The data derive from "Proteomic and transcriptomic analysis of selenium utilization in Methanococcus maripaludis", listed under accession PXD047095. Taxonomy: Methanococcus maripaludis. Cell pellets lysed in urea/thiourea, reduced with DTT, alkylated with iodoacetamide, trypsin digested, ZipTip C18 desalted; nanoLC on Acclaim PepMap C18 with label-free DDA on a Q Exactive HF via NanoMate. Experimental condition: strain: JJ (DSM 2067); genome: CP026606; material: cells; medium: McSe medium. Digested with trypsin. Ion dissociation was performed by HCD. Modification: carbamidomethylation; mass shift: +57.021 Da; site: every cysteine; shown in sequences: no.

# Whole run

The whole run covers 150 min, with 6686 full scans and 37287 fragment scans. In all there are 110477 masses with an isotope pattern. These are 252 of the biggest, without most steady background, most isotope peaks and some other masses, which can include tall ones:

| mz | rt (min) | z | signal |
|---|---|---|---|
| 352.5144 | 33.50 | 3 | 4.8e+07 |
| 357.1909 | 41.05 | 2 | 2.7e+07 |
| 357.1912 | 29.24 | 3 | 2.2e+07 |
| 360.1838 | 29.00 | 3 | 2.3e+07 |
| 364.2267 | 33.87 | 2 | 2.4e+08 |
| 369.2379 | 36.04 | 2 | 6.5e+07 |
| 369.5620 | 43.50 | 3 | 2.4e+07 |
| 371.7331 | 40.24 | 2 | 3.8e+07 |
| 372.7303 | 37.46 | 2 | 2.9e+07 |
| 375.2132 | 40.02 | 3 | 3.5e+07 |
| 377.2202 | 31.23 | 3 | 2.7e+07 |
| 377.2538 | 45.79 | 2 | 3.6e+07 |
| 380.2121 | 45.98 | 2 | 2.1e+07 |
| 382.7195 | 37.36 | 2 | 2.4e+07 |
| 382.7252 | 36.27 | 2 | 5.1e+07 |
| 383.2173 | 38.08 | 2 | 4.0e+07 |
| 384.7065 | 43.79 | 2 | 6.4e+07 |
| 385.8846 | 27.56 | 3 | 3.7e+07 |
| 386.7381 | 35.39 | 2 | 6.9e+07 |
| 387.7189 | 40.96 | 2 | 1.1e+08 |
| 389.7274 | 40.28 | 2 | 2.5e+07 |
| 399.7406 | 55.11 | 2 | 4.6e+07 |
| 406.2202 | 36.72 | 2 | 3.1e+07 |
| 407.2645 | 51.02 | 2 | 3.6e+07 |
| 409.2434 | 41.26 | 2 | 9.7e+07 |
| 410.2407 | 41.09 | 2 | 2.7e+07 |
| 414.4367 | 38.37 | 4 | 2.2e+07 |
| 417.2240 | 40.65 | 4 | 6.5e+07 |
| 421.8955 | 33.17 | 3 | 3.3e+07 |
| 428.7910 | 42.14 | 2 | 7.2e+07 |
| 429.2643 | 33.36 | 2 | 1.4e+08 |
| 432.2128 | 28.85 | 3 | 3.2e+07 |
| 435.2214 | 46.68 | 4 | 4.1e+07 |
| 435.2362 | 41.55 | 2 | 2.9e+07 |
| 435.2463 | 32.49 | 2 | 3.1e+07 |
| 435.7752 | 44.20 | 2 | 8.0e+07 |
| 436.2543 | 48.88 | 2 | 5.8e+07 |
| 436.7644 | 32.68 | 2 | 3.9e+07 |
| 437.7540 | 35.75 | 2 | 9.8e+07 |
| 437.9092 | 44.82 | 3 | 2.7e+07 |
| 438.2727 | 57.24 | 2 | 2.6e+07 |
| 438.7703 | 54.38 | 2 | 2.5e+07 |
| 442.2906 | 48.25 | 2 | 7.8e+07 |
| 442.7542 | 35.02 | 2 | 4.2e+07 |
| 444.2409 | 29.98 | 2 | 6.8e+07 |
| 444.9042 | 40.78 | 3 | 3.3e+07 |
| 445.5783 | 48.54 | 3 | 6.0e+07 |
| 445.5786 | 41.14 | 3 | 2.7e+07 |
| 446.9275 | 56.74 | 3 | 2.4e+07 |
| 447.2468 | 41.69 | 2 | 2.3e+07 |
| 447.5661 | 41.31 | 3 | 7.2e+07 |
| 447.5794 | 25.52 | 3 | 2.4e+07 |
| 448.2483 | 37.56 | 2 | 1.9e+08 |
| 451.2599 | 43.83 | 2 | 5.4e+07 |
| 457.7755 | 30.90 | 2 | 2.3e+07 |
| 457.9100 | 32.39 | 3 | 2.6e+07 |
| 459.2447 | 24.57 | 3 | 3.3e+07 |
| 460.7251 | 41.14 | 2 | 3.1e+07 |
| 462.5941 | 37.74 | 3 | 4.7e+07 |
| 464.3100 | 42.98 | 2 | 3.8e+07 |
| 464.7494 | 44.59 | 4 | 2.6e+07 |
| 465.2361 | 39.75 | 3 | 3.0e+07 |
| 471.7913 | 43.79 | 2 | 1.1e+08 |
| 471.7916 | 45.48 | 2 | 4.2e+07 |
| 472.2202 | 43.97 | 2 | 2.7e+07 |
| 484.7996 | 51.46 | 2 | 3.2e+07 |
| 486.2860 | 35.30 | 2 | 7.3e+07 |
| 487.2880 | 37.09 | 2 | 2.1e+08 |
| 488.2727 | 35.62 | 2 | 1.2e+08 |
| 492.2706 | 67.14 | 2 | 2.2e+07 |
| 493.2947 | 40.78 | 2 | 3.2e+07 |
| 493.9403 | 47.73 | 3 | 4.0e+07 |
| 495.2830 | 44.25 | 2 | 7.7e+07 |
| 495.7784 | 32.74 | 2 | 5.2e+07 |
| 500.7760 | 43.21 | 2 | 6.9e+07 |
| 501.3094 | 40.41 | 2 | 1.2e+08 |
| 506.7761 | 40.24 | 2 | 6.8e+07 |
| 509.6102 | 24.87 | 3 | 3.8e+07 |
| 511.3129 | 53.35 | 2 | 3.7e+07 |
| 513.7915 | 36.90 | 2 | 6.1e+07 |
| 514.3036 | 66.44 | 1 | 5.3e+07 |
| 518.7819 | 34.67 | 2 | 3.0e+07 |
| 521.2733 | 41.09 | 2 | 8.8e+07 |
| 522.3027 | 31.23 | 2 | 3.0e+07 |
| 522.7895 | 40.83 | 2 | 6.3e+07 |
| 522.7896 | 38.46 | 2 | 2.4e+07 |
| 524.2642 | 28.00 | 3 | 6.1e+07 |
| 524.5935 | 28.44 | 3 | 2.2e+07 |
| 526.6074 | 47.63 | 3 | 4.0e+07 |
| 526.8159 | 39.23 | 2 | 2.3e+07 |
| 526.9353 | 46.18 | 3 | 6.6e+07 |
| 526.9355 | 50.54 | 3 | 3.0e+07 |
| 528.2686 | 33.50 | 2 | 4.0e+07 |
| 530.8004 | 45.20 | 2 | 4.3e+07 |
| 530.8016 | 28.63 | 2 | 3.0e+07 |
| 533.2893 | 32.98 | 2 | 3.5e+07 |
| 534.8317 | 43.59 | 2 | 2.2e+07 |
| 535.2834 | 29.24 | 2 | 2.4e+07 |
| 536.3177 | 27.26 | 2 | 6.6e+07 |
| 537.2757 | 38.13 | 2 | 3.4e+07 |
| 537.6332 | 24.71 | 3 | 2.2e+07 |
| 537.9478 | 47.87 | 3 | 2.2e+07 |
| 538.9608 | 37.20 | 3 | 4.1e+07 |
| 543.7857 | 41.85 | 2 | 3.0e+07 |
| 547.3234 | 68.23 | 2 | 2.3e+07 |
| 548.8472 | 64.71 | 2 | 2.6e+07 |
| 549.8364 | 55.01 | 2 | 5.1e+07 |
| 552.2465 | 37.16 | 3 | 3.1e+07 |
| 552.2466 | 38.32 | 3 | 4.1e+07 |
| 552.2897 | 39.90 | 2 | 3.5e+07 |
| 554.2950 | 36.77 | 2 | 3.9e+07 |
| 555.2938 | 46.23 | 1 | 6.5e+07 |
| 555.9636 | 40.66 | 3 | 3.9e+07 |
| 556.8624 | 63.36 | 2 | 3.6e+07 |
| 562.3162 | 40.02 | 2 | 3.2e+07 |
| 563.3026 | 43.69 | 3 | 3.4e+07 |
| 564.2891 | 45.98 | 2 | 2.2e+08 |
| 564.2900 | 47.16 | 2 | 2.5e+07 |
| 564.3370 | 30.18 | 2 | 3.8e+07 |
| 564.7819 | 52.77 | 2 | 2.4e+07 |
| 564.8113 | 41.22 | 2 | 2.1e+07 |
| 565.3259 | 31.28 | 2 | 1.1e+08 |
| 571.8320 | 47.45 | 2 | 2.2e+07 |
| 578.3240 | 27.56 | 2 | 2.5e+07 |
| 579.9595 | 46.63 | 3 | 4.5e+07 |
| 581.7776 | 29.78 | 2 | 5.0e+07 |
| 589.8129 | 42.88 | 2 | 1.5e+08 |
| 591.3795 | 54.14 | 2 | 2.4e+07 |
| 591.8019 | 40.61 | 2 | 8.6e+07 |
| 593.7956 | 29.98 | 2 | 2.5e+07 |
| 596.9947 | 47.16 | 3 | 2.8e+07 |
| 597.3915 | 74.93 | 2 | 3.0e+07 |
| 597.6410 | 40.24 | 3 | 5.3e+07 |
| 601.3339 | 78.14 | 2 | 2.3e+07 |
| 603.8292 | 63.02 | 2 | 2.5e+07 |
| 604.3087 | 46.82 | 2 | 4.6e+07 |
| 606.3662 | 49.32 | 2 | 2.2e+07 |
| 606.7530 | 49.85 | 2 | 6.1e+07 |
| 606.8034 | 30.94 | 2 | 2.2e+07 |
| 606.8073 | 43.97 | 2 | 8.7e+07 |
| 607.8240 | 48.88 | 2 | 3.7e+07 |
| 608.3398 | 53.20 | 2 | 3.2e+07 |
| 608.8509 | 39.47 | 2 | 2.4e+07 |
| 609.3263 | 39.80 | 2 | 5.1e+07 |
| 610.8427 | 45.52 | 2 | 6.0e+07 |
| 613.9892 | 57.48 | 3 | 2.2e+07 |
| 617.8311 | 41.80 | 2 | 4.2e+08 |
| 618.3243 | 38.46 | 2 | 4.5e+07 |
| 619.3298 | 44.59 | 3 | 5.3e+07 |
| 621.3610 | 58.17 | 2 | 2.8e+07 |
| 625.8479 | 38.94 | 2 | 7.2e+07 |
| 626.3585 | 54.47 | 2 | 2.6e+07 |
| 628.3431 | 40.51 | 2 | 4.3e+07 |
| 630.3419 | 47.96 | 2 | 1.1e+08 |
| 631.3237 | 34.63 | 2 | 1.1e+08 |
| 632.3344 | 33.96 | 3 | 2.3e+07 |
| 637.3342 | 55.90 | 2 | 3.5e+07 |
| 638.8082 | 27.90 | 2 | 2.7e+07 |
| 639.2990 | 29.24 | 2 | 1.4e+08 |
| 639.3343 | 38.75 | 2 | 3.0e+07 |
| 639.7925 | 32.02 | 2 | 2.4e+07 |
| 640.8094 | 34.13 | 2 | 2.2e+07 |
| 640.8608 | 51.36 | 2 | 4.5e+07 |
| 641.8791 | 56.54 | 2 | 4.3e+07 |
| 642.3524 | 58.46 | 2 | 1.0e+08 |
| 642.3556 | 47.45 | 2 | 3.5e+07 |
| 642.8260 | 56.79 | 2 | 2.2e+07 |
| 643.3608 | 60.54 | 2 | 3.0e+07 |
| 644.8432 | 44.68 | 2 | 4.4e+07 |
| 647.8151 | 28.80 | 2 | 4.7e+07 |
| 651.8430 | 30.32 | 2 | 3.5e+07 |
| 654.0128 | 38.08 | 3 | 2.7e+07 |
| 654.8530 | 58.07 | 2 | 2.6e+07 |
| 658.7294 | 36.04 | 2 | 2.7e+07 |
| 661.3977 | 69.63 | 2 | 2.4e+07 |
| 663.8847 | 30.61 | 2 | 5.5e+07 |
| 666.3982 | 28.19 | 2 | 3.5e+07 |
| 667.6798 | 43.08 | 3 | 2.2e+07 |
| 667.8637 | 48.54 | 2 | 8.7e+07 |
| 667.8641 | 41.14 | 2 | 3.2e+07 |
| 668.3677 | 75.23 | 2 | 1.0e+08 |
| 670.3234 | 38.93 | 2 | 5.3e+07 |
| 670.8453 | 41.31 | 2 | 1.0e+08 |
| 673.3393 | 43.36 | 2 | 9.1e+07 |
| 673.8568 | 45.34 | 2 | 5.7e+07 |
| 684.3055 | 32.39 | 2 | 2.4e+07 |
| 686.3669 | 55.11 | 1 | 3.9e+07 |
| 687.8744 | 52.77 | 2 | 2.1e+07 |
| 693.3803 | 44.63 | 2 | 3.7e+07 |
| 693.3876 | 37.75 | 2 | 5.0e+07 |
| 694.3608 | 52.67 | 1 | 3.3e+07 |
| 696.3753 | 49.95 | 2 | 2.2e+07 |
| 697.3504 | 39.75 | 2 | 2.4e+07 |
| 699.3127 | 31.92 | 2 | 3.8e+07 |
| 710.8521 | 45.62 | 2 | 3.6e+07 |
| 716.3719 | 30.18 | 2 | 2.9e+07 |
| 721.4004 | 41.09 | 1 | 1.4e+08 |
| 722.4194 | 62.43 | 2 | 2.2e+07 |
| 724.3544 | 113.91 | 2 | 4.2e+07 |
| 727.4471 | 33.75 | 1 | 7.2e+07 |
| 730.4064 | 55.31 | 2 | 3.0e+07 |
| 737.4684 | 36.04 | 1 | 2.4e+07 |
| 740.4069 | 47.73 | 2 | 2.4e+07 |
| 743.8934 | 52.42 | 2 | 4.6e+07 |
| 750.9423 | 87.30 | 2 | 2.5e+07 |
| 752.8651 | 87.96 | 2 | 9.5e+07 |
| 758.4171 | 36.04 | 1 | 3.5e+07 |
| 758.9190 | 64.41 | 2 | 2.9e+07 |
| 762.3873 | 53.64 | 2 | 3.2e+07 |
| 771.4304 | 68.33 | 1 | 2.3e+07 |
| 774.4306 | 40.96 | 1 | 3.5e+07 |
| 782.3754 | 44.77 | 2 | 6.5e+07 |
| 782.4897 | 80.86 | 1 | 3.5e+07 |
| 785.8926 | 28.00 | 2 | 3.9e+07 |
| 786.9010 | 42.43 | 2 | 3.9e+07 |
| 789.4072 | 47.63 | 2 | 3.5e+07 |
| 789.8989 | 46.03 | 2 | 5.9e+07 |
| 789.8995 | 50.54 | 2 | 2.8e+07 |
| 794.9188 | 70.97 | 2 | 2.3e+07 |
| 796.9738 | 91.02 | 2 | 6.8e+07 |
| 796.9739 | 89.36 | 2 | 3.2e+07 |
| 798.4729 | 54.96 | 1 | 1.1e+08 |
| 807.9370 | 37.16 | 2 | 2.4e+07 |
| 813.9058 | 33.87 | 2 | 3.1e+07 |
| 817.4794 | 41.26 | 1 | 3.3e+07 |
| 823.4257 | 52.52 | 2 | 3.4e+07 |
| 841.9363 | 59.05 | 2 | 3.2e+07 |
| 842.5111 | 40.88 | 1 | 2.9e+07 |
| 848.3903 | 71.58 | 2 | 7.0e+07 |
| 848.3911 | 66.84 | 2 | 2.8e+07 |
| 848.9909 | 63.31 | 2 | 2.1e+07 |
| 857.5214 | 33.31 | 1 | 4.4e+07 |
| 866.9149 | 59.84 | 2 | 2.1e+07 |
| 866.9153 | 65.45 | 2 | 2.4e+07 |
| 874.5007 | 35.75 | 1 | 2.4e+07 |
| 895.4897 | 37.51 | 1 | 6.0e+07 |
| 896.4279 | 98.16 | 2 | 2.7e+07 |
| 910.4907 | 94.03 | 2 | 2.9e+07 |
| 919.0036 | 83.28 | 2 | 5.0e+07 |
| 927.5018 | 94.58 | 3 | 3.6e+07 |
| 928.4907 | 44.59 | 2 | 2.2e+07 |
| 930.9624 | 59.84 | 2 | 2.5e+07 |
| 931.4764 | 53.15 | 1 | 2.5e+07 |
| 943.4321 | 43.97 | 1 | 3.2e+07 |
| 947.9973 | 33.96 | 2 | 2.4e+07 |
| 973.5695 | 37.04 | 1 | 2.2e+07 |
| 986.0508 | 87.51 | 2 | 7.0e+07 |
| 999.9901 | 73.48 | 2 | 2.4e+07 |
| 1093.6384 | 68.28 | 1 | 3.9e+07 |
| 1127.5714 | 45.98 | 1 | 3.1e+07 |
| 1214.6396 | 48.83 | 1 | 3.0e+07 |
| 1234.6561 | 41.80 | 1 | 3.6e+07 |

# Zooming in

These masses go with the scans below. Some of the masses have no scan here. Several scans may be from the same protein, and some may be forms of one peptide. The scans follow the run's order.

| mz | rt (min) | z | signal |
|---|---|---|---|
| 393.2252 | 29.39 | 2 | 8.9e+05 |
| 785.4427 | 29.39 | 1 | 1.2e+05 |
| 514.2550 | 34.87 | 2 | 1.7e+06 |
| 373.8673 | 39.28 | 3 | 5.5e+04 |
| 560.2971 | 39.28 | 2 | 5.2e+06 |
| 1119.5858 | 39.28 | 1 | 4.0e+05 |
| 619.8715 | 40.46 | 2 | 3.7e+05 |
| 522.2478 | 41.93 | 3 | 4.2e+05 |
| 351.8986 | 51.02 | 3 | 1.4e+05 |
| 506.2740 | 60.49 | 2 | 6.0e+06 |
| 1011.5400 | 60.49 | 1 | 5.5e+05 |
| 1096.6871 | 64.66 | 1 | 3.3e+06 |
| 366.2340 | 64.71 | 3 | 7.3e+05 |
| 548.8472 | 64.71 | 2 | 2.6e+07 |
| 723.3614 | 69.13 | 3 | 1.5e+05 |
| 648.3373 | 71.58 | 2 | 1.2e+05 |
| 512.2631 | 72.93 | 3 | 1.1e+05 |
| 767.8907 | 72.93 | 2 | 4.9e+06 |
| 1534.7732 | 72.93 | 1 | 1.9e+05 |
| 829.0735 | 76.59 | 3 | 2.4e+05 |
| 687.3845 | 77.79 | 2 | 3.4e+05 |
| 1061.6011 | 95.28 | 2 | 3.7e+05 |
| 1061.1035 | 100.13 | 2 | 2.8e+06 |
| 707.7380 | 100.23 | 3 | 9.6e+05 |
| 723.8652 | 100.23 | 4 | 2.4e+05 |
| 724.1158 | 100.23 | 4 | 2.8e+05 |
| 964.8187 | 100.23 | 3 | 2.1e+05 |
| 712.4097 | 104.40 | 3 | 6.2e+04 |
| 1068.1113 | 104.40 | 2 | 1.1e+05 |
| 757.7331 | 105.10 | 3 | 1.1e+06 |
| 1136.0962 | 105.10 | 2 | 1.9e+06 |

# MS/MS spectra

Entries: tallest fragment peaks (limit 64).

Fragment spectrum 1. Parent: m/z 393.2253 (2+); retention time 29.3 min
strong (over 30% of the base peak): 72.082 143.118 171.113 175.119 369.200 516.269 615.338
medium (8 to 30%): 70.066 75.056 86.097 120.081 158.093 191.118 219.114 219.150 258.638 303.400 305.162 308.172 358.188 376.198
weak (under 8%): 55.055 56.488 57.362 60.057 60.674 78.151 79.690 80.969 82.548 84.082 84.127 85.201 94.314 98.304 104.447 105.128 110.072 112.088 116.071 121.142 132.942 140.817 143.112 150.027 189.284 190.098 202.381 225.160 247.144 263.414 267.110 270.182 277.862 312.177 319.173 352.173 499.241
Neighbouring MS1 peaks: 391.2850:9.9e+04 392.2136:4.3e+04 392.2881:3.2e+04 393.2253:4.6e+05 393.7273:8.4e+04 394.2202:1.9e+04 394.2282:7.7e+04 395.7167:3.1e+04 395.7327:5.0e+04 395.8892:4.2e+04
Fragment ions: 72.082: imm(V), 86.097: imm(L/I), 110.072: imm(H), 112.088: imm(R-NH3), 120.081: imm(F), 143.118: a(2), 158.093: y(1)-NH3, 171.113: b(2), 175.119: y(1), 219.150: VF-CO internal, 247.144: VF internal, 258.638: y(4)++, 270.182: b(3), 308.172: y(5)++, 312.177: y(2), 352.173: y(3)-NH3, 369.200: y(3), 499.241: y(4)-NH3, 516.269: y(4), 615.338: y(5)
First choice: GIVFGHR
P(correct): 0.98

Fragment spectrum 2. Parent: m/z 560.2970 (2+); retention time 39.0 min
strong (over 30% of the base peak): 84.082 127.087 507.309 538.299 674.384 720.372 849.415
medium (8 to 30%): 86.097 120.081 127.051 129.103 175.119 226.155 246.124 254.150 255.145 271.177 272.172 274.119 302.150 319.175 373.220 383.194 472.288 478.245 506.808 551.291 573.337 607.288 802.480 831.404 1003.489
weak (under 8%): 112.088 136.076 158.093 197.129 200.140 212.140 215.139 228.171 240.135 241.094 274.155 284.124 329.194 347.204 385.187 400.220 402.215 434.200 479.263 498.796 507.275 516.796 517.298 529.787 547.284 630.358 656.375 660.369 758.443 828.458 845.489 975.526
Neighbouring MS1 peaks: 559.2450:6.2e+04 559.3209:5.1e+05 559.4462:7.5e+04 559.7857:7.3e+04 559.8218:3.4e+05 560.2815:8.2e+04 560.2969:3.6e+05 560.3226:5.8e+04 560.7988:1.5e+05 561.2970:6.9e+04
Fragment ions: 86.097: imm(L/I), 112.088: imm(R-NH3), 158.093: y(1)-NH3, 175.119: y(1), 254.150: b(2)-NH3, 271.177: b(2), 329.194: y(3)-H2O, 347.204: y(3), 383.194: b(3)-NH3, 400.220: b(3), 478.245: y(4), 551.291: parent-H2O++, 607.288: y(5), 720.372: y(6), 831.404: y(7)-H2O, 849.415: y(7), 1003.489: y(8)-NH3
First choice: VK[Carbamyl]EIEMATR
P(correct): 0.85
Close rivals: something else, probability 0.15

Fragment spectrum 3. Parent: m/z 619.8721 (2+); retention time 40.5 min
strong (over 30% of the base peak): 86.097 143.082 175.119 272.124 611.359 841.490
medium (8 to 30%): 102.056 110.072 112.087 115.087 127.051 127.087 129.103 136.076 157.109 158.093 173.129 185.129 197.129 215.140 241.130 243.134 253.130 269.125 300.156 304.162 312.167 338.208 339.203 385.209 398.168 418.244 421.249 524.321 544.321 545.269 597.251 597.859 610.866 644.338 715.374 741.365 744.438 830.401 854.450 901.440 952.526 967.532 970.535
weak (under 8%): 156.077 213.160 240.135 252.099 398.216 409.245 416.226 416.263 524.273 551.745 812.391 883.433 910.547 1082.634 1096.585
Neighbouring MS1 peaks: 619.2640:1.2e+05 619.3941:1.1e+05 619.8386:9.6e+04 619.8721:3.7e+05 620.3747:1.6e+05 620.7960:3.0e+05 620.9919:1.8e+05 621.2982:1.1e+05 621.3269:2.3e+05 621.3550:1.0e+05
Fragment ions: no ion series assigned
First choice: unidentified

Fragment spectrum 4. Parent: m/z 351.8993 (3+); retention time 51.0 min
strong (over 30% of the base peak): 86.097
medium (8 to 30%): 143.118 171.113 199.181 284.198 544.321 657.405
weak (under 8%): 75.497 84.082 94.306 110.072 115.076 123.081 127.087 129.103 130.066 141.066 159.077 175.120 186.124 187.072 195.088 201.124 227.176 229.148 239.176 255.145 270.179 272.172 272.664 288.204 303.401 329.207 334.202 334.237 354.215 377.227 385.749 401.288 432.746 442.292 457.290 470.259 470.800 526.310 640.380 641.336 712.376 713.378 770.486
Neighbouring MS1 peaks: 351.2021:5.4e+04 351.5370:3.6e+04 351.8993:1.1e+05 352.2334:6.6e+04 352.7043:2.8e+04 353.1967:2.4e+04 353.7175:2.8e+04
Fragment ions: 84.082: imm(K-NH3), 86.097: imm(L/I), 143.118: a(2), 171.113: b(2), 175.120: y(1), 186.124: GK internal, 199.181: LL-CO internal, 201.124: LS internal, 227.176: LL internal, 229.148: y(4)++, 255.145: y(2)-NH3, 272.172: y(2), 272.664: y(5)++, 284.198: b(3), 329.207: y(6)++, 385.749: y(7)++, 442.292: y(8)++, 457.290: y(4), 470.800: y(9)++, 526.310: y(5)-H2O, 544.321: y(5), 640.380: y(6)-NH3, 657.405: y(6), 770.486: y(7)
First choice: LGLLLSGKPR
P(correct): 0.99

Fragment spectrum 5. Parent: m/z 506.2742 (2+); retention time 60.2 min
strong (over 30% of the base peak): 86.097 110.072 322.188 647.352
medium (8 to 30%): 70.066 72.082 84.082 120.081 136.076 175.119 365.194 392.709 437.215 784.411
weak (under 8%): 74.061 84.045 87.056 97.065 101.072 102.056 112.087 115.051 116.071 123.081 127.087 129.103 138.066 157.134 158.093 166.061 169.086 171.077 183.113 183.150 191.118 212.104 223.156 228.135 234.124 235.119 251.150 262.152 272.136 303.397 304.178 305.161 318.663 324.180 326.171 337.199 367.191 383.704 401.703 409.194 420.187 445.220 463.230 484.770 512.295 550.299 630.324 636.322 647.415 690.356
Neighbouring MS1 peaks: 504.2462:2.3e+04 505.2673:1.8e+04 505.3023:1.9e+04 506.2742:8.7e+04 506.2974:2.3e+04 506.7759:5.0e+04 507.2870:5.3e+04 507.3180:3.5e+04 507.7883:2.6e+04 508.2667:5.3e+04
Fragment ions: 70.066: imm(P), 86.097: imm(L/I), 87.056: a(1), 110.072: imm(H), 112.087: imm(R-NH3), 115.051: b(1), 120.081: imm(F), 158.093: y(1)-NH3, 175.119: y(1), 223.156: IH-CO internal, 228.135: b(2), 235.119: HP internal, 251.150: IH internal, 304.178: y(2)-H2O, 305.161: y(2)-NH3, 322.188: y(2), 324.180: y(5)++, 326.171: PID internal, 337.199: a(3), 365.194: b(3), 383.704: y(6)-H2O++, 392.709: y(6)++, 420.187: y(3)-NH3, 437.215: y(3), 463.230: HPID internal, 550.299: y(4), 630.324: y(5)-NH3, 647.352: y(5), 690.356: b(6), 784.411: y(6)
First choice: [Carbamyl]-AIHPIDFR
P(correct): 0.90

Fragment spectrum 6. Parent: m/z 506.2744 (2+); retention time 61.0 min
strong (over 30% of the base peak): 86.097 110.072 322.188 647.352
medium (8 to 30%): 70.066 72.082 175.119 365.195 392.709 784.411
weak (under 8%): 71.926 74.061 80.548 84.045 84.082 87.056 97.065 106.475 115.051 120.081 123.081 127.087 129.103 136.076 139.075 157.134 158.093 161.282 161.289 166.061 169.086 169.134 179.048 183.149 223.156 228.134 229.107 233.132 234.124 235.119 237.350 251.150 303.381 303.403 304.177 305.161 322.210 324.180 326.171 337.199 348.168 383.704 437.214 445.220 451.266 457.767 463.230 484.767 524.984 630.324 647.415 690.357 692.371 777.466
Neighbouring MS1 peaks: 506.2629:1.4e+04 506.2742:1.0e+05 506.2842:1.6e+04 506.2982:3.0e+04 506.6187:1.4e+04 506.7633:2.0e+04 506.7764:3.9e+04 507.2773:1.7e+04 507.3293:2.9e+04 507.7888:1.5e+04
The same precursor as scan 5. Shared peaks include that scan's b(6), y(1), y(2), y(3), y(5), y(5)++, y(6) and y(6)++.
Fragment ions: 70.066: imm(P), 86.097: imm(L/I), 87.056: a(1), 110.072: imm(H), 115.051: b(1), 120.081: imm(F), 158.093: y(1)-NH3, 175.119: y(1), 223.156: IH-CO internal, 228.134: b(2), 235.119: HP internal, 251.150: IH internal, 304.177: y(2)-H2O, 305.161: y(2)-NH3, 322.188: y(2), 324.180: y(5)++, 326.171: PID internal, 337.199: a(3), 365.195: b(3), 383.704: y(6)-H2O++, 392.709: y(6)++, 437.214: y(3), 463.230: HPID internal, 630.324: y(5)-NH3, 647.352: y(5), 690.357: b(6), 784.411: y(6)
First choice: [Carbamyl]-AIHPIDFR
P(correct): 0.85
Close rivals: something else, probability 0.15

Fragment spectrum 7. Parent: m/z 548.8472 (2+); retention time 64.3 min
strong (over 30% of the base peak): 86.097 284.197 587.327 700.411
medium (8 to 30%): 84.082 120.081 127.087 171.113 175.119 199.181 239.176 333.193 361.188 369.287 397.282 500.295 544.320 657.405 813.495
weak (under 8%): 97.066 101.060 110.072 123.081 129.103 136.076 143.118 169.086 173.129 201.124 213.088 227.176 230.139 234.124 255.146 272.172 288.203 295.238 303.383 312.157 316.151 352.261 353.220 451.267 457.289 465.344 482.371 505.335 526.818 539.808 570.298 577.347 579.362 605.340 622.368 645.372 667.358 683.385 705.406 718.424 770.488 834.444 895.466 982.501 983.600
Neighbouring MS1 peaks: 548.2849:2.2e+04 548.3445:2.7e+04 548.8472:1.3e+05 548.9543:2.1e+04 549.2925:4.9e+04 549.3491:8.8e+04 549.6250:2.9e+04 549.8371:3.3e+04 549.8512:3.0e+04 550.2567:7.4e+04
Relative to scan 4, the neutral mass is about 43.00 Da heavier. Recurring here: that scan's b(2), b(3), y(1) and y(2). Shifted by that mass: scan 4's y(4) to 500.295, y(5) to 587.327, y(6) to 700.411, y(7) to 813.495.
Fragment ions: 86.097: imm(L/I), 143.118: a(2), 171.113: b(2), 173.129: LS-CO internal, 175.119: y(1), 199.181: LL-CO internal, 201.124: LS internal, 227.176: LL internal, 255.146: y(2)-NH3, 272.172: y(2), 284.197: b(3), 369.287: a(4), 397.282: b(4), 500.295: y(4), 570.298: y(5)-NH3, 587.327: y(5), 683.385: y(6)-NH3, 700.411: y(6), 813.495: y(7), 983.600: y(9)
First choice: LGLLLSGK[Carbamyl]PR
P(correct): 0.90

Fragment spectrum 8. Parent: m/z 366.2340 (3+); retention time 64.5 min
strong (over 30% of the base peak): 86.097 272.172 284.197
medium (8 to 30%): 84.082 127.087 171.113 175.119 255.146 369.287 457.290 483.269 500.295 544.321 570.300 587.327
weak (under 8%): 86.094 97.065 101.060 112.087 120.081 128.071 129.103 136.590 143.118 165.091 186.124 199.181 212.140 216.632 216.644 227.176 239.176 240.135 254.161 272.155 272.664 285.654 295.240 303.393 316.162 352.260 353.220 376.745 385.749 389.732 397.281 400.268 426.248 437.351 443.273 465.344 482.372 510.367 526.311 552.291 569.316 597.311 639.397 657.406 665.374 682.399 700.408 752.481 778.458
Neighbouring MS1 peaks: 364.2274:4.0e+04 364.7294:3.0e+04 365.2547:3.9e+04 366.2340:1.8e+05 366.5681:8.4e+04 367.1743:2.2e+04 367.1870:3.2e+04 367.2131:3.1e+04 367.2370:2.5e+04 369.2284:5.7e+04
Same neutral mass as scan 7, in a different charge state and at about the same time. Recurring here: scan 7's b(2), b(3), b(4), y(1), y(2), y(4), y(5) and y(6).
Fragment ions: 86.097: imm(L/I), 112.087: imm(R-NH3), 136.590: y(2)++, 143.118: a(2), 171.113: b(2), 175.119: y(1), 199.181: LL-CO internal, 227.176: LL internal, 254.161: y(2)-H2O, 255.146: y(2)-NH3, 272.172: y(2), 284.197: b(3), 285.654: y(5)-NH3++, 316.162: SGK[Carbamyl] internal, 369.287: a(4), 397.281: b(4), 426.248: y(3)-NH3, 443.273: y(3), 482.372: a(5), 483.269: y(4)-NH3, 500.295: y(4), 510.367: b(5), 569.316: y(5)-H2O, 570.300: y(5)-NH3, 587.327: y(5), 682.399: y(6)-H2O, 700.408: y(6)
First choice: LGLLLSGK[Carbamyl]PR
P(correct): 0.90

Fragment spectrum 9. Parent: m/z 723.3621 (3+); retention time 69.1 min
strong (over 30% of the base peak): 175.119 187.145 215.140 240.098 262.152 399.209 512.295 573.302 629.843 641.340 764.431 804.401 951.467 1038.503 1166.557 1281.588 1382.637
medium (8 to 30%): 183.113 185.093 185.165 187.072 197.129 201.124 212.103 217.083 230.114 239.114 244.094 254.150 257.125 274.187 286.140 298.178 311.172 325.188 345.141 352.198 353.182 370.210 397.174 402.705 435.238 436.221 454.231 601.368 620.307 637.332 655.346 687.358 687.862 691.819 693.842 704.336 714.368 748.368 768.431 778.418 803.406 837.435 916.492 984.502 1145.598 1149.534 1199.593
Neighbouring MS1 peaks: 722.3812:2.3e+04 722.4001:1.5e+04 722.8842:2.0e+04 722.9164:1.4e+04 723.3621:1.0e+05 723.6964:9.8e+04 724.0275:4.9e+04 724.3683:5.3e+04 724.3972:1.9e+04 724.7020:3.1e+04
Fragment ions: 175.119: y(1), 187.145: LT-CO internal, 197.129: LT-H2O internal, 215.140: LT internal, 217.083: TD internal, 239.114: b(2)-H2O, 240.098: b(2)-NH3, 244.094: DQ internal, 257.125: b(2), 262.152: y(2), 345.141: TDQ internal, 352.198: b(3)-H2O, 353.182: b(3)-NH3, 370.210: b(3), 399.209: y(3), 402.705: y(6)++, 454.231: b(4)-NH3, 512.295: y(4), 641.340: y(5), 655.346: b(6)-H2O, 691.819: y(11)++, 748.368: y(12)++, 768.431: b(7)-H2O, 804.401: y(6), 951.467: y(7), 984.502: b(9)-H2O, 1038.503: y(8), 1149.534: y(9)-NH3, 1166.557: y(9), 1199.593: b(11)-H2O, 1281.588: y(10), 1382.637: y(11)
First choice: QQLTTTLTDQSFYEIHSR
P(correct): 0.99

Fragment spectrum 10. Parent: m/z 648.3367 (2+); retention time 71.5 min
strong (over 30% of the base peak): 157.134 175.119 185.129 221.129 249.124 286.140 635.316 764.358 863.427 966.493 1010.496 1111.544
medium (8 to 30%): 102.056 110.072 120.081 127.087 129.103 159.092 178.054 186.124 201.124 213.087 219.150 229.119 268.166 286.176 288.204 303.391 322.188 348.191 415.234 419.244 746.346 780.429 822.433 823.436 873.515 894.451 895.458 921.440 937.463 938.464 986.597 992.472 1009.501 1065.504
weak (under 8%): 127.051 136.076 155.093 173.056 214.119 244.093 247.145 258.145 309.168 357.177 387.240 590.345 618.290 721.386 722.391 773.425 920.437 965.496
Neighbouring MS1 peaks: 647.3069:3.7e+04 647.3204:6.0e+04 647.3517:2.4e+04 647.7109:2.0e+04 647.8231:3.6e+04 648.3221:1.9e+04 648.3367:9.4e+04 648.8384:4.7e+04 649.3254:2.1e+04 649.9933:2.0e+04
Fragment ions: 102.056: imm(E), 120.081: imm(F), 157.134: a(2), 175.119: y(1), 185.129: b(2), 201.124: VE-CO internal, 219.150: FV-CO internal, 221.129: TF-CO internal, 229.119: VE internal, 247.145: FV internal, 249.124: TF internal, 268.166: b(3)-H2O, 286.176: b(3), 322.188: y(2), 348.191: TFV internal, 415.234: b(4)-H2O, 618.290: y(5)-NH3, 635.316: y(5), 746.346: y(6)-H2O, 764.358: y(6), 863.427: y(7), 1010.496: y(8), 1111.544: y(9)
First choice: AITFVEPSEFR
P(correct): 0.99

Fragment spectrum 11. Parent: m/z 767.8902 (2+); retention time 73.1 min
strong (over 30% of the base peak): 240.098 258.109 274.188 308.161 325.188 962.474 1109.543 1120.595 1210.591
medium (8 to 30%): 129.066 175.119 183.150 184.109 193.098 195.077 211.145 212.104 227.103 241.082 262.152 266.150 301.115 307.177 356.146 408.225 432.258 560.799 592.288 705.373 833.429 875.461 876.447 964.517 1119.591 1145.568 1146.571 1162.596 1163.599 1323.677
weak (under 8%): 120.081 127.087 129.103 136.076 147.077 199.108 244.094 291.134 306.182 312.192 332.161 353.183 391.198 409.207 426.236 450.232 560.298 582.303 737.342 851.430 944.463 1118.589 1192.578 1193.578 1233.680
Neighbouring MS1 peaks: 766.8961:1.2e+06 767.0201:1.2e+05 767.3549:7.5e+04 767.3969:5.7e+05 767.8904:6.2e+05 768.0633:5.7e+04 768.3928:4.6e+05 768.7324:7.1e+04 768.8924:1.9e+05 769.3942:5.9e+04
Fragment ions: 120.081: imm(F), 175.119: y(1), 183.150: PI-CO internal, 184.109: a(2), 195.077: b(2)-NH3, 211.145: PI internal, 212.104: b(2), 240.098: EQ-H2O internal, 258.109: EQ internal, 262.152: y(2), 307.177: b(3)-H2O, 308.161: b(3)-NH3, 312.192: PIT internal, 325.188: b(3), 408.225: b(4)-H2O, 409.207: b(4)-NH3, 426.236: b(4), 432.258: y(4), 592.288: y(5), 705.373: y(6), 833.429: y(7), 944.463: y(8)-H2O, 962.474: y(8), 1109.543: y(9), 1192.578: y(10)-H2O, 1193.578: y(10)-H2O 13C, 1210.591: y(10), 1323.677: y(11)
First choice: NPITFEQICGLSR
P(correct): 0.99

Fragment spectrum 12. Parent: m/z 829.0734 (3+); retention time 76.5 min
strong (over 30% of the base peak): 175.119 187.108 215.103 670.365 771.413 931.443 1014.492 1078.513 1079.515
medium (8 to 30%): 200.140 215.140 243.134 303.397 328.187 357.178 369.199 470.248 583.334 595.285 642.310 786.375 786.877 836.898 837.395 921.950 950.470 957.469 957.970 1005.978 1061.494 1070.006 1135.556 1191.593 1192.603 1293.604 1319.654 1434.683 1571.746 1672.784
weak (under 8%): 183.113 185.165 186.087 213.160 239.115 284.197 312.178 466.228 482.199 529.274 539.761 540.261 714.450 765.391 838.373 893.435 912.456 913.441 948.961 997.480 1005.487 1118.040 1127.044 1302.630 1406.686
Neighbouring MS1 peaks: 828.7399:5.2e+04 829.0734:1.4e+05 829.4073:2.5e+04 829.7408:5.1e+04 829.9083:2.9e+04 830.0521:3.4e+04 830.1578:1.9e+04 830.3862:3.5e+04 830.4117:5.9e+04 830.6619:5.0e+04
Fragment ions: 175.119: y(1), 185.165: VL-CO internal, 186.087: NA internal, 187.108: a(2), 213.160: VL internal, 215.103: b(2), 215.140: LT internal, 239.115: TH internal, 243.134: LE internal, 312.178: y(2), 328.187: b(3), 357.178: LEN internal, 369.199: y(3), 466.228: y(8)++, 470.248: y(4), 482.199: THDQ internal, 539.761: y(9)++, 540.261: y(9)++ 13C, 583.334: y(5), 642.310: b(6), 670.365: y(6), 771.413: y(7), 786.375: y(13)++, 786.877: y(13)++ 13C, 836.898: y(14)++, 837.395: y(14)++ 13C, 893.435: y(15)++, 913.441: y(8)-H2O, 921.950: y(16)++, 931.443: y(8), 948.961: y(17)-NH3++, 957.469: y(17)++, 957.970: y(17)++ 13C, 1005.487: y(18)-H2O++, 1005.978: y(18)-NH3++, 1014.492: y(18)++, 1061.494: y(9)-NH3, 1070.006: y(19)-H2O++, 1078.513: y(9), 1079.515: y(9) 13C, 1127.044: y(20)-NH3++, 1135.556: y(20)++, 1191.593: y(10), 1192.603: y(10) 13C, 1293.604: b(12), 1302.630: y(11)-NH3, 1319.654: y(11), 1406.686: b(13), 1434.683: y(12), 1571.746: y(13), 1672.784: y(14)
First choice: DVLENAGLTHDQIFCTSLTGHR selected as M+1
P(correct): 0.99

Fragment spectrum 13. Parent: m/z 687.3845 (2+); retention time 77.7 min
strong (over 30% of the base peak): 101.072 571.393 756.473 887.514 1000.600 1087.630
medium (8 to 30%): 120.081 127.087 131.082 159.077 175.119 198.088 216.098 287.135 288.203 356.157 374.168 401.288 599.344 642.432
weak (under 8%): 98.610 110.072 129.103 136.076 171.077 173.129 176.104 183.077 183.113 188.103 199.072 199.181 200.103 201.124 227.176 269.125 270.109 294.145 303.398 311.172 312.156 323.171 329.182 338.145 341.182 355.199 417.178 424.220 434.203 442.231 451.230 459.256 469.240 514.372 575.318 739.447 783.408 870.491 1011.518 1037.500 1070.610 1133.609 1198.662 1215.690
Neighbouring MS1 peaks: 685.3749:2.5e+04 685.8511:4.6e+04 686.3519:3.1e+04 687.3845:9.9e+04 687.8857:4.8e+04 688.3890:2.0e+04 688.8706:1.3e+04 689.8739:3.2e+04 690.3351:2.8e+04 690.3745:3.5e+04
Fragment ions: 101.072: imm(Q), 131.082: a(2), 159.077: b(2), 173.129: SL-CO internal, 175.119: y(1), 183.113: SL-H2O internal, 188.103: QS-CO internal, 198.088: QS-H2O internal, 199.181: LI-CO internal, 200.103: AQ internal, 201.124: SL internal, 216.098: QS internal, 227.176: LI internal, 269.125: b(3)-H2O, 270.109: b(3)-NH3, 287.135: b(3), 288.203: y(2), 311.172: QSL-H2O internal, 329.182: QSL internal, 356.157: b(4)-H2O, 374.168: b(4), 401.288: y(3), 469.240: b(5)-H2O, 514.372: y(4), 571.393: y(5), 599.344: y(11)-H2O++, 642.432: y(6), 739.447: y(7)-NH3, 756.473: y(7), 870.491: y(8)-NH3, 887.514: y(8), 1000.600: y(9), 1070.610: y(10)-NH3, 1087.630: y(10), 1198.662: y(11)-NH3, 1215.690: y(11)
First choice: SAQSLMNAGLILR
P(correct): 0.50
Close rivals: SAQSLMNAGIIIR, probability 0.50

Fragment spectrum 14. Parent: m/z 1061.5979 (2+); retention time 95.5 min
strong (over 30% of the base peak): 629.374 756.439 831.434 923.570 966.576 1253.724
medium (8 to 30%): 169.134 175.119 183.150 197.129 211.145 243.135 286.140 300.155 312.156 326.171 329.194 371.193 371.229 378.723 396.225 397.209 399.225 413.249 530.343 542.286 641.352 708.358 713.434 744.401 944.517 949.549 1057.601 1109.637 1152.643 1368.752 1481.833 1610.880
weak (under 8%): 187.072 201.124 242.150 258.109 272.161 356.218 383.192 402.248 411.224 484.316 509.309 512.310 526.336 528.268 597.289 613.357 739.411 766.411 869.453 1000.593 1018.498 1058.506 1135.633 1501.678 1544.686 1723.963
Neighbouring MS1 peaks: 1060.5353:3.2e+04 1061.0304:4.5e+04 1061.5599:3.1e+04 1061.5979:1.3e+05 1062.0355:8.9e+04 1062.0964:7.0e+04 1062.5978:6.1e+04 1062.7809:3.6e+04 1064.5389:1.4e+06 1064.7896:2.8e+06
Fragment ions: 169.134: PV-CO internal, 175.119: y(1), 187.072: GE internal, 197.129: PV internal, 201.124: IS internal, 243.135: EI internal, 286.140: b(3), 300.155: GEI internal, 312.156: DPV internal, 326.171: LDP internal, 356.218: EIL internal, 371.229: a(4), 399.225: b(4), 402.248: y(3), 484.316: a(5), 512.310: b(5), 613.357: a(6), 629.374: y(5), 641.352: b(6), 744.401: y(6), 831.434: y(7), 944.517: y(8), 1057.601: y(9), 1253.724: y(11), 1368.752: y(12), 1481.833: y(13), 1610.880: y(14), 1723.963: y(15)
First choice: VGEILELDPVLISN[Deamidated]QVVQR
P(correct): 0.95

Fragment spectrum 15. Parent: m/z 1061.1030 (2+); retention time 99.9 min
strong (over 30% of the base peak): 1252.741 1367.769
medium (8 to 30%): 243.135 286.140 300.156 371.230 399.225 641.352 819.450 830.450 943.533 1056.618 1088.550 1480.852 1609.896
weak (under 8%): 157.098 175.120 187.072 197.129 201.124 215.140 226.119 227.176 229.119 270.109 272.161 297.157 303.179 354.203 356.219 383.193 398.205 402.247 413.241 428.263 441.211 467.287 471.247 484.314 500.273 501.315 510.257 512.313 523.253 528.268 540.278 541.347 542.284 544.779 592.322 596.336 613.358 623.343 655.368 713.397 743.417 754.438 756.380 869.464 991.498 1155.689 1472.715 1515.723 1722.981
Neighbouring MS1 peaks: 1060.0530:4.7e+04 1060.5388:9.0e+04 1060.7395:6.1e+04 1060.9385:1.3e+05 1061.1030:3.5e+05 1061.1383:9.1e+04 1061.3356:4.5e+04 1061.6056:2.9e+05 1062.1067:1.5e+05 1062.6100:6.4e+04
Against scan 14, this peptide measures about 0.99 Da lighter. Recurring here: that scan's b(3), b(4), b(5), b(6), y(1) and y(3). Moved by the same mass: that scan's y(6) to 743.417, y(7) to 830.450, y(8) to 943.533, y(9) to 1056.618, y(11) to 1252.741.
Fragment ions: 157.098: b(2), 175.120: y(1), 187.072: GE internal, 197.129: PV internal, 201.124: IS internal, 215.140: EI-CO internal, 227.176: IL internal, 229.119: LD internal, 243.135: EI internal, 286.140: b(3), 300.156: GEI internal, 303.179: y(2), 356.219: EIL internal, 371.230: a(4), 399.225: b(4), 402.247: y(3), 413.241: GEIL internal, 471.247: LELD internal, 484.314: a(5), 501.315: y(4), 512.313: b(5), 613.358: a(6), 623.343: b(6)-H2O, 641.352: b(6), 743.417: y(6), 754.438: b(7), 830.450: y(7), 869.464: b(8), 943.533: y(8), 1056.618: y(9), 1155.689: y(10), 1252.741: y(11), 1367.769: y(12), 1480.852: y(13), 1609.896: y(14), 1722.981: y(15)
First choice: VGEILELDPVLISNQVVQR
P(correct): 0.99

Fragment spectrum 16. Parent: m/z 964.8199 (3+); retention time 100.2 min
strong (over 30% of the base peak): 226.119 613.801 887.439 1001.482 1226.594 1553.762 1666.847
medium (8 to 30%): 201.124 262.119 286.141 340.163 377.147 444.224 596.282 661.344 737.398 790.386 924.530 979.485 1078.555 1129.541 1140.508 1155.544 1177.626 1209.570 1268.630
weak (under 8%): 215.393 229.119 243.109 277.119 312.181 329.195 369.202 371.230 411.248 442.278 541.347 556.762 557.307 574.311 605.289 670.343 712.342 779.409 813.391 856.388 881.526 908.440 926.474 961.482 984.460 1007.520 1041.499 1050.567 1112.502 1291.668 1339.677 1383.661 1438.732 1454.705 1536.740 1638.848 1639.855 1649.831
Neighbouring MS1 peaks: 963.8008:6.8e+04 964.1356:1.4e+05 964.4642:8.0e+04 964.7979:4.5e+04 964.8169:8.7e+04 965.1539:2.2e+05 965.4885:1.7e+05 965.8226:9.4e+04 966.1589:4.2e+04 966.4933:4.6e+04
Fragment ions: 201.124: ID-CO internal, 226.119: PQ internal, 229.119: ID internal, 243.109: QN internal, 262.119: NF internal, 286.141: b(3), 312.181: y(2), 340.163: PQN internal, 377.147: NFD internal, 411.248: y(3), 444.224: y(7)++, 556.762: y(9)-NH3++, 574.311: y(4), 605.289: y(10)-NH3++, 613.801: y(10)++, 661.344: y(5), 670.343: y(11)++, 790.386: y(6), 887.439: y(7), 961.482: b(9)-H2O, 979.485: b(9), 984.460: y(8)-NH3, 1001.482: y(8), 1050.567: a(10), 1078.555: b(10), 1129.541: y(9), 1177.626: b(11), 1209.570: y(10)-NH3, 1226.594: y(10), 1291.668: b(12), 1339.677: y(11), 1438.732: b(13), 1454.705: y(12), 1536.740: b(14)-NH3, 1553.762: b(14), 1638.848: a(15), 1639.855: a(15) 13C, 1649.831: b(15)-NH3, 1666.847: b(15)
First choice: GIDINDLTHVVNFDIPQNPESYVHR
P(correct): 0.99

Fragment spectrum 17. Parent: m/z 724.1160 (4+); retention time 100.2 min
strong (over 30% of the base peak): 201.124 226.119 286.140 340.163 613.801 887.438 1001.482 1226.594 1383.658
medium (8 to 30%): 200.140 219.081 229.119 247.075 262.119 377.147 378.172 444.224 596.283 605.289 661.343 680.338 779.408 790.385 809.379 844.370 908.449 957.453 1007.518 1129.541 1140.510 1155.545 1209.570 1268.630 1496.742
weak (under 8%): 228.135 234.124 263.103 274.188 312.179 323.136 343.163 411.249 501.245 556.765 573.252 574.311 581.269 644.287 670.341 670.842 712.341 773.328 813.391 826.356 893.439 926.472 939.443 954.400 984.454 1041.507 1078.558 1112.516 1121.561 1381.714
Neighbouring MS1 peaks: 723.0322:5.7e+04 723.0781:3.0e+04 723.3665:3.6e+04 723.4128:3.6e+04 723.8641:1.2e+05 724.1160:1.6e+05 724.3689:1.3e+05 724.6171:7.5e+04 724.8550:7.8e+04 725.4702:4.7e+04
Fragment ions: 200.140: IN-CO internal, 201.124: ID-CO internal, 226.119: PQ internal, 228.135: IN internal, 229.119: ID internal, 234.124: NF-CO internal, 262.119: NF internal, 263.103: FD internal, 286.140: b(3), 312.179: y(2), 340.163: PQN internal, 343.163: DIN internal, 377.147: NFD internal, 411.249: y(3), 444.224: y(7)++, 501.245: y(8)++, 556.765: y(9)-NH3++, 574.311: y(4), 605.289: y(10)-NH3++, 613.801: y(10)++, 661.343: y(5), 670.341: y(11)++, 670.842: y(11)++ 13C, 790.385: y(6), 887.438: y(7), 984.454: y(8)-NH3, 1001.482: y(8), 1078.558: b(10), 1112.516: y(9)-NH3, 1129.541: y(9), 1209.570: y(10)-NH3, 1226.594: y(10)
First choice: GIDINDLTHVVNFDIPQNPESYVHR selected as M+1
P(correct): 0.98

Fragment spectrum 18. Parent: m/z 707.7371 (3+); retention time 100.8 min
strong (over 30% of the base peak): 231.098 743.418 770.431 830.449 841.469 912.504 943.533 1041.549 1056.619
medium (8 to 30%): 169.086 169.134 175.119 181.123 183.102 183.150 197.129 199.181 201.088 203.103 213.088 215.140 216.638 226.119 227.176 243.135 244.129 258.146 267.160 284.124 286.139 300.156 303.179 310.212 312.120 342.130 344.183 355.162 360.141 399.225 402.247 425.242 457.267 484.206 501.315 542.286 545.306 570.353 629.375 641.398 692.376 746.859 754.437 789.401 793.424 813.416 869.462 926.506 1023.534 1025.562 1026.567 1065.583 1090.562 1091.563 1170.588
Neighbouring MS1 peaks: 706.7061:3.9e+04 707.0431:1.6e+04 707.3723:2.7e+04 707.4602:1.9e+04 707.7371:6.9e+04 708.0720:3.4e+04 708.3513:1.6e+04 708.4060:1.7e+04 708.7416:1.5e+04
The same neutral mass as scan 15, in a different charge state. Recurring here: that scan's y(1), y(2), y(3), y(4), y(6), y(7), y(8) and y(9).
Fragment ions: 175.119: y(1), 258.146: a(3), 286.139: b(3), 300.156: GEI internal, 303.179: y(2), 310.212: PVL internal, 399.225: b(4), 402.247: y(3), 425.242: LDPV internal, 501.315: y(4), 629.375: y(5), 743.418: y(6), 754.437: b(7), 813.416: y(7)-NH3, 830.449: y(7), 841.469: a(8), 869.462: b(8), 926.506: y(8)-NH3, 943.533: y(8), 1056.619: y(9), 1065.583: b(10)
First choice: VGEILELDPVLISNQVVQR
P(correct): 0.99

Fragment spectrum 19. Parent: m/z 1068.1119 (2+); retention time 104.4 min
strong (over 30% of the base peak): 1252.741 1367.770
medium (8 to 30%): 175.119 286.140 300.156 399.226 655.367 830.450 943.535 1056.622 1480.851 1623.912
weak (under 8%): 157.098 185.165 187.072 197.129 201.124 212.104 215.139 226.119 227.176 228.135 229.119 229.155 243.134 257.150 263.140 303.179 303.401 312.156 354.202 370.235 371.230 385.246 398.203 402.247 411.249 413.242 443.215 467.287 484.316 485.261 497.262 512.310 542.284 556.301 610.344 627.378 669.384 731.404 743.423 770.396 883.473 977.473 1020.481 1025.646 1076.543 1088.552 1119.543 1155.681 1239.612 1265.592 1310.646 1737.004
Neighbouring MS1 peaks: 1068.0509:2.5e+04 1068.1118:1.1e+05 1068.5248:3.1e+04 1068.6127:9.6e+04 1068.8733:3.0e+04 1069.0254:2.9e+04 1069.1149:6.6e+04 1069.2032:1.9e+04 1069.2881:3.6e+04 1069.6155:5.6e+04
Against scan 15, the neutral mass is about 14.02 Da heavier. Recurring here: that scan's y(6), y(7), y(8), y(9), y(10), y(11), y(12) and y(13). Shifted by that mass: that scan's b(6) to 655.367, b(8) to 883.473, y(14) to 1623.912, y(15) to 1737.004.
Fragment ions: 157.098: b(2), 175.119: y(1), 187.072: GE internal, 197.129: PV internal, 201.124: IS internal, 215.139: EI-CO internal, 227.176: IL internal, 228.135: QV internal, 229.119: LD internal, 229.155: LE[Methyl]-CO internal, 243.134: EI internal, 257.150: LE[Methyl] internal, 286.140: b(3), 300.156: GEI internal, 303.179: y(2), 312.156: DPV internal, 370.235: ILE[Methyl] internal, 371.230: a(4), 399.226: b(4), 402.247: y(3), 413.242: GEIL internal, 484.316: a(5), 485.261: LE[Methyl]LD internal, 512.310: b(5), 627.378: a(6), 655.367: b(6), 743.423: y(6), 830.450: y(7), 883.473: b(8), 943.535: y(8), 1056.622: y(9), 1155.681: y(10), 1252.741: y(11), 1367.770: y(12), 1480.851: y(13), 1623.912: y(14), 1737.004: y(15)
First choice: VGEILE[Methyl]LDPVLISNQVVQR
P(correct): 0.90

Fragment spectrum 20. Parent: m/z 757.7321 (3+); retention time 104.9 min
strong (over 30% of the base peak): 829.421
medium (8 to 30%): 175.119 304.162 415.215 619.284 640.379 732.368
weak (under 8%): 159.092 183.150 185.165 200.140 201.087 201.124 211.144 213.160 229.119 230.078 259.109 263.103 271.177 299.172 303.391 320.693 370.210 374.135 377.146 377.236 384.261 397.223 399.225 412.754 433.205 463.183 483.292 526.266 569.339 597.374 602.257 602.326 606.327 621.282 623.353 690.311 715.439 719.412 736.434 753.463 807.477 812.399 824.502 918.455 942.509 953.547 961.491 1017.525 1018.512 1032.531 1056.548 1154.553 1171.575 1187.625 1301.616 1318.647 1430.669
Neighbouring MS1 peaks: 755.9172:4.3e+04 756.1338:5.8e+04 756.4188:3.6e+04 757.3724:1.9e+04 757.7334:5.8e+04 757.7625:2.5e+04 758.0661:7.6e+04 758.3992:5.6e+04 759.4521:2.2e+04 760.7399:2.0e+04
Fragment ions: 159.092: imm(W), 175.119: y(1), 183.150: IP-CO internal, 185.165: a(2), 201.087: AE internal, 211.144: IP internal, 213.160: b(2), 230.078: DN internal, 263.103: FD internal, 271.177: VK[Carbamyl] internal, 299.172: NAL internal, 304.162: y(2), 320.693: b(6)++, 370.210: ANAL internal, 377.146: FDN internal, 377.236: b(7)++, 384.261: b(3), 397.223: PLW internal, 412.754: b(8)++, 415.215: y(6)++, 433.205: y(3), 463.183: AEFD internal, 526.266: PLWE internal, 569.339: b(5), 602.257: y(4)-NH3, 619.284: y(4), 623.353: b(6)-NH3, 640.379: b(6), 732.368: y(5), 736.434: b(7)-NH3, 753.463: b(7), 807.477: b(8)-NH3, 812.399: y(6)-NH3, 824.502: b(8), 829.421: y(6), 942.509: y(7), 953.547: b(9), 1056.548: y(8), 1154.553: y(9)-NH3, 1171.575: y(9), 1301.616: y(10)-NH3, 1318.647: y(10), 1430.669: y(11)-NH3
First choice: IVK[Carbamyl]ANALAEFDNIPLWEER
P(correct): 0.90

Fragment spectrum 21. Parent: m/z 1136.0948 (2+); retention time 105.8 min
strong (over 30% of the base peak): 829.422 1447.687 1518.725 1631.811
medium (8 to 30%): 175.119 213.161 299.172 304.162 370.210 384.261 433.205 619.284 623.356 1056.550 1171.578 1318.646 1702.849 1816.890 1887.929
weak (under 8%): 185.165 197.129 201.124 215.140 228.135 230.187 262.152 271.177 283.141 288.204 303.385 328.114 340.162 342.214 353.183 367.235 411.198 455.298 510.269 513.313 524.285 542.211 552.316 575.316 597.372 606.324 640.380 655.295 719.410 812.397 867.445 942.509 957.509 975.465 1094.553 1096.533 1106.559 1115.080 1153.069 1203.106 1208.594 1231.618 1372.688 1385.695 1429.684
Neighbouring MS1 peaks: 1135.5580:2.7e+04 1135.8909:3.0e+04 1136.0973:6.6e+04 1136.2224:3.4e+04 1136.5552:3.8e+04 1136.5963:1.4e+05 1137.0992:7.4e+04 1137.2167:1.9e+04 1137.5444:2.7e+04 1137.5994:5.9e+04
Same neutral mass as scan 20, at another charge. Shared peaks include scan 20's y(2), y(3), y(4), y(6), y(7), y(8), y(9) and y(10).
Fragment ions: 175.119: y(1), 185.165: a(2), 213.161: b(2), 228.135: NI internal, 271.177: VK[Carbamyl] internal, 299.172: NAL internal, 304.162: y(2), 342.214: VK[Carbamyl]A internal, 367.235: b(3)-NH3, 370.210: ANAL internal, 384.261: b(3), 433.205: y(3), 455.298: b(4), 552.316: b(5)-NH3, 619.284: y(4), 623.356: b(6)-NH3, 640.380: b(6), 812.397: y(6)-NH3, 829.422: y(6), 942.509: y(7), 1056.550: y(8), 1171.578: y(9), 1318.646: y(10), 1429.684: y(11)-H2O, 1447.687: y(11), 1518.725: y(12), 1631.811: y(13), 1702.849: y(14), 1816.890: y(15), 1887.929: y(16)
First choice: IVK[Carbamyl]ANALAEFDNIPLWEER
P(correct): 0.90

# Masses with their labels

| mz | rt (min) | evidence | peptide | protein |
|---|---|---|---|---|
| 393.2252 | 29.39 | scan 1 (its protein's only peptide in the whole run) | GIVFGHR | trpS (rests on one peptide) |
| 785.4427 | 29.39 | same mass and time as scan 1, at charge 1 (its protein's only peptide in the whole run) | GIVFGHR | trpS (rests on one peptide) |
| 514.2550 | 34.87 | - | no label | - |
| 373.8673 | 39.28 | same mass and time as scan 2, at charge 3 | VK[Carbamyl]EIEMATR | Adenylosuccinate lyase (A0A8T4H0C0) |
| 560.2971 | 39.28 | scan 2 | VK[Carbamyl]EIEMATR | Adenylosuccinate lyase (A0A8T4H0C0) |
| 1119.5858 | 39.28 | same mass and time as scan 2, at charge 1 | VK[Carbamyl]EIEMATR | Adenylosuccinate lyase (A0A8T4H0C0) |
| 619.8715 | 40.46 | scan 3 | no label | - |
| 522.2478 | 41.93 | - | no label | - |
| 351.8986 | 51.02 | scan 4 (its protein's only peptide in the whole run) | LGLLLSGKPR | rpl18 (rests on one peptide) |
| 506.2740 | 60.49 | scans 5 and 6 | [Carbamyl]-AIHPIDFR | Adenylosuccinate lyase (A0A8T4H0C0) |
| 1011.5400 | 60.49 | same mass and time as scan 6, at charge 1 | [Carbamyl]-AIHPIDFR | Adenylosuccinate lyase (A0A8T4H0C0) |
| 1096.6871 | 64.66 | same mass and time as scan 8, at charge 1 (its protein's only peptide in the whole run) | LGLLLSGK[Carbamyl]PR | rpl18 (rests on one peptide) |
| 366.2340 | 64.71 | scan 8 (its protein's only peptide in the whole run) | LGLLLSGK[Carbamyl]PR | rpl18 (rests on one peptide) |
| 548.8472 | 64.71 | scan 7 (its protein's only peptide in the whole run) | LGLLLSGK[Carbamyl]PR | rpl18 (rests on one peptide) |
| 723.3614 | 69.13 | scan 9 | QQLTTTLTDQSFYEIHSR | RNA helicase (A0A7J9SDY1) |
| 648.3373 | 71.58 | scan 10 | AITFVEPSEFR | RNA helicase (A0A7J9SDY1) |
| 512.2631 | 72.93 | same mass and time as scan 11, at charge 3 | NPITFEQICGLSR | Adenylosuccinate lyase (A0A8T4H0C0) |
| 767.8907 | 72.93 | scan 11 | NPITFEQICGLSR | Adenylosuccinate lyase (A0A8T4H0C0) |
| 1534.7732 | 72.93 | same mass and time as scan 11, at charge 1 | NPITFEQICGLSR | Adenylosuccinate lyase (A0A8T4H0C0) |
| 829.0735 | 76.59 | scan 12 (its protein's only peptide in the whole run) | DVLENAGLTHDQIFCTSLTGHR selected as M+1 | TIR domain-containing protein (A0A2L1C996) (rests on one peptide) |
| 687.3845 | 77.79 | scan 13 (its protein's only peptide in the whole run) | SAQSLMNAGLILR (I or L uncertain) | Putative transcriptional regulator (A0A7J9S1Q9) (rests on one peptide) |
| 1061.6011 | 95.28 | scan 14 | VGEILELDPVLISN[Deamidated]QVVQR | Adenylosuccinate lyase (A0A8T4H0C0) |
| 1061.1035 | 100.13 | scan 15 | VGEILELDPVLISNQVVQR | Adenylosuccinate lyase (A0A8T4H0C0) |
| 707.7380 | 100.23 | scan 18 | VGEILELDPVLISNQVVQR | Adenylosuccinate lyase (A0A8T4H0C0) |
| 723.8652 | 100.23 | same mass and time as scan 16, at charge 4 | GIDINDLTHVVNFDIPQNPESYVHR | RNA helicase (A0A7J9SDY1) |
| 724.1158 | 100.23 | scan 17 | GIDINDLTHVVNFDIPQNPESYVHR selected as M+1 | RNA helicase (A0A7J9SDY1) |
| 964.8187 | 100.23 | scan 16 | GIDINDLTHVVNFDIPQNPESYVHR | RNA helicase (A0A7J9SDY1) |
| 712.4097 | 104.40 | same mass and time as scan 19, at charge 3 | VGEILE[Methyl]LDPVLISNQVVQR | Adenylosuccinate lyase (A0A8T4H0C0) |
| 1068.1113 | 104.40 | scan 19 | VGEILE[Methyl]LDPVLISNQVVQR | Adenylosuccinate lyase (A0A8T4H0C0) |
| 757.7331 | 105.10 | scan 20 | IVK[Carbamyl]ANALAEFDNIPLWEER | Adenylosuccinate lyase (A0A8T4H0C0) |
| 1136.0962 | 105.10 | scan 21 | IVK[Carbamyl]ANALAEFDNIPLWEER | Adenylosuccinate lyase (A0A8T4H0C0) |

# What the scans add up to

- Scans 2, 5, 6, 11, 14, 15, 18, 19, 20 and 21: 5 peptides of Adenylosuccinate lyase (HNP85_000675, A0A8T4H0C0). These scans cover residues 2-9, 67-75, 210-228 and 283-314 of its 449 residues.
- Scans 9, 10, 16 and 17: 3 peptides of RNA helicase (HNP93_001436, A0A7J9SDY1). These scans cover residues 209-226, 304-328 and 341-351 of its 538 residues.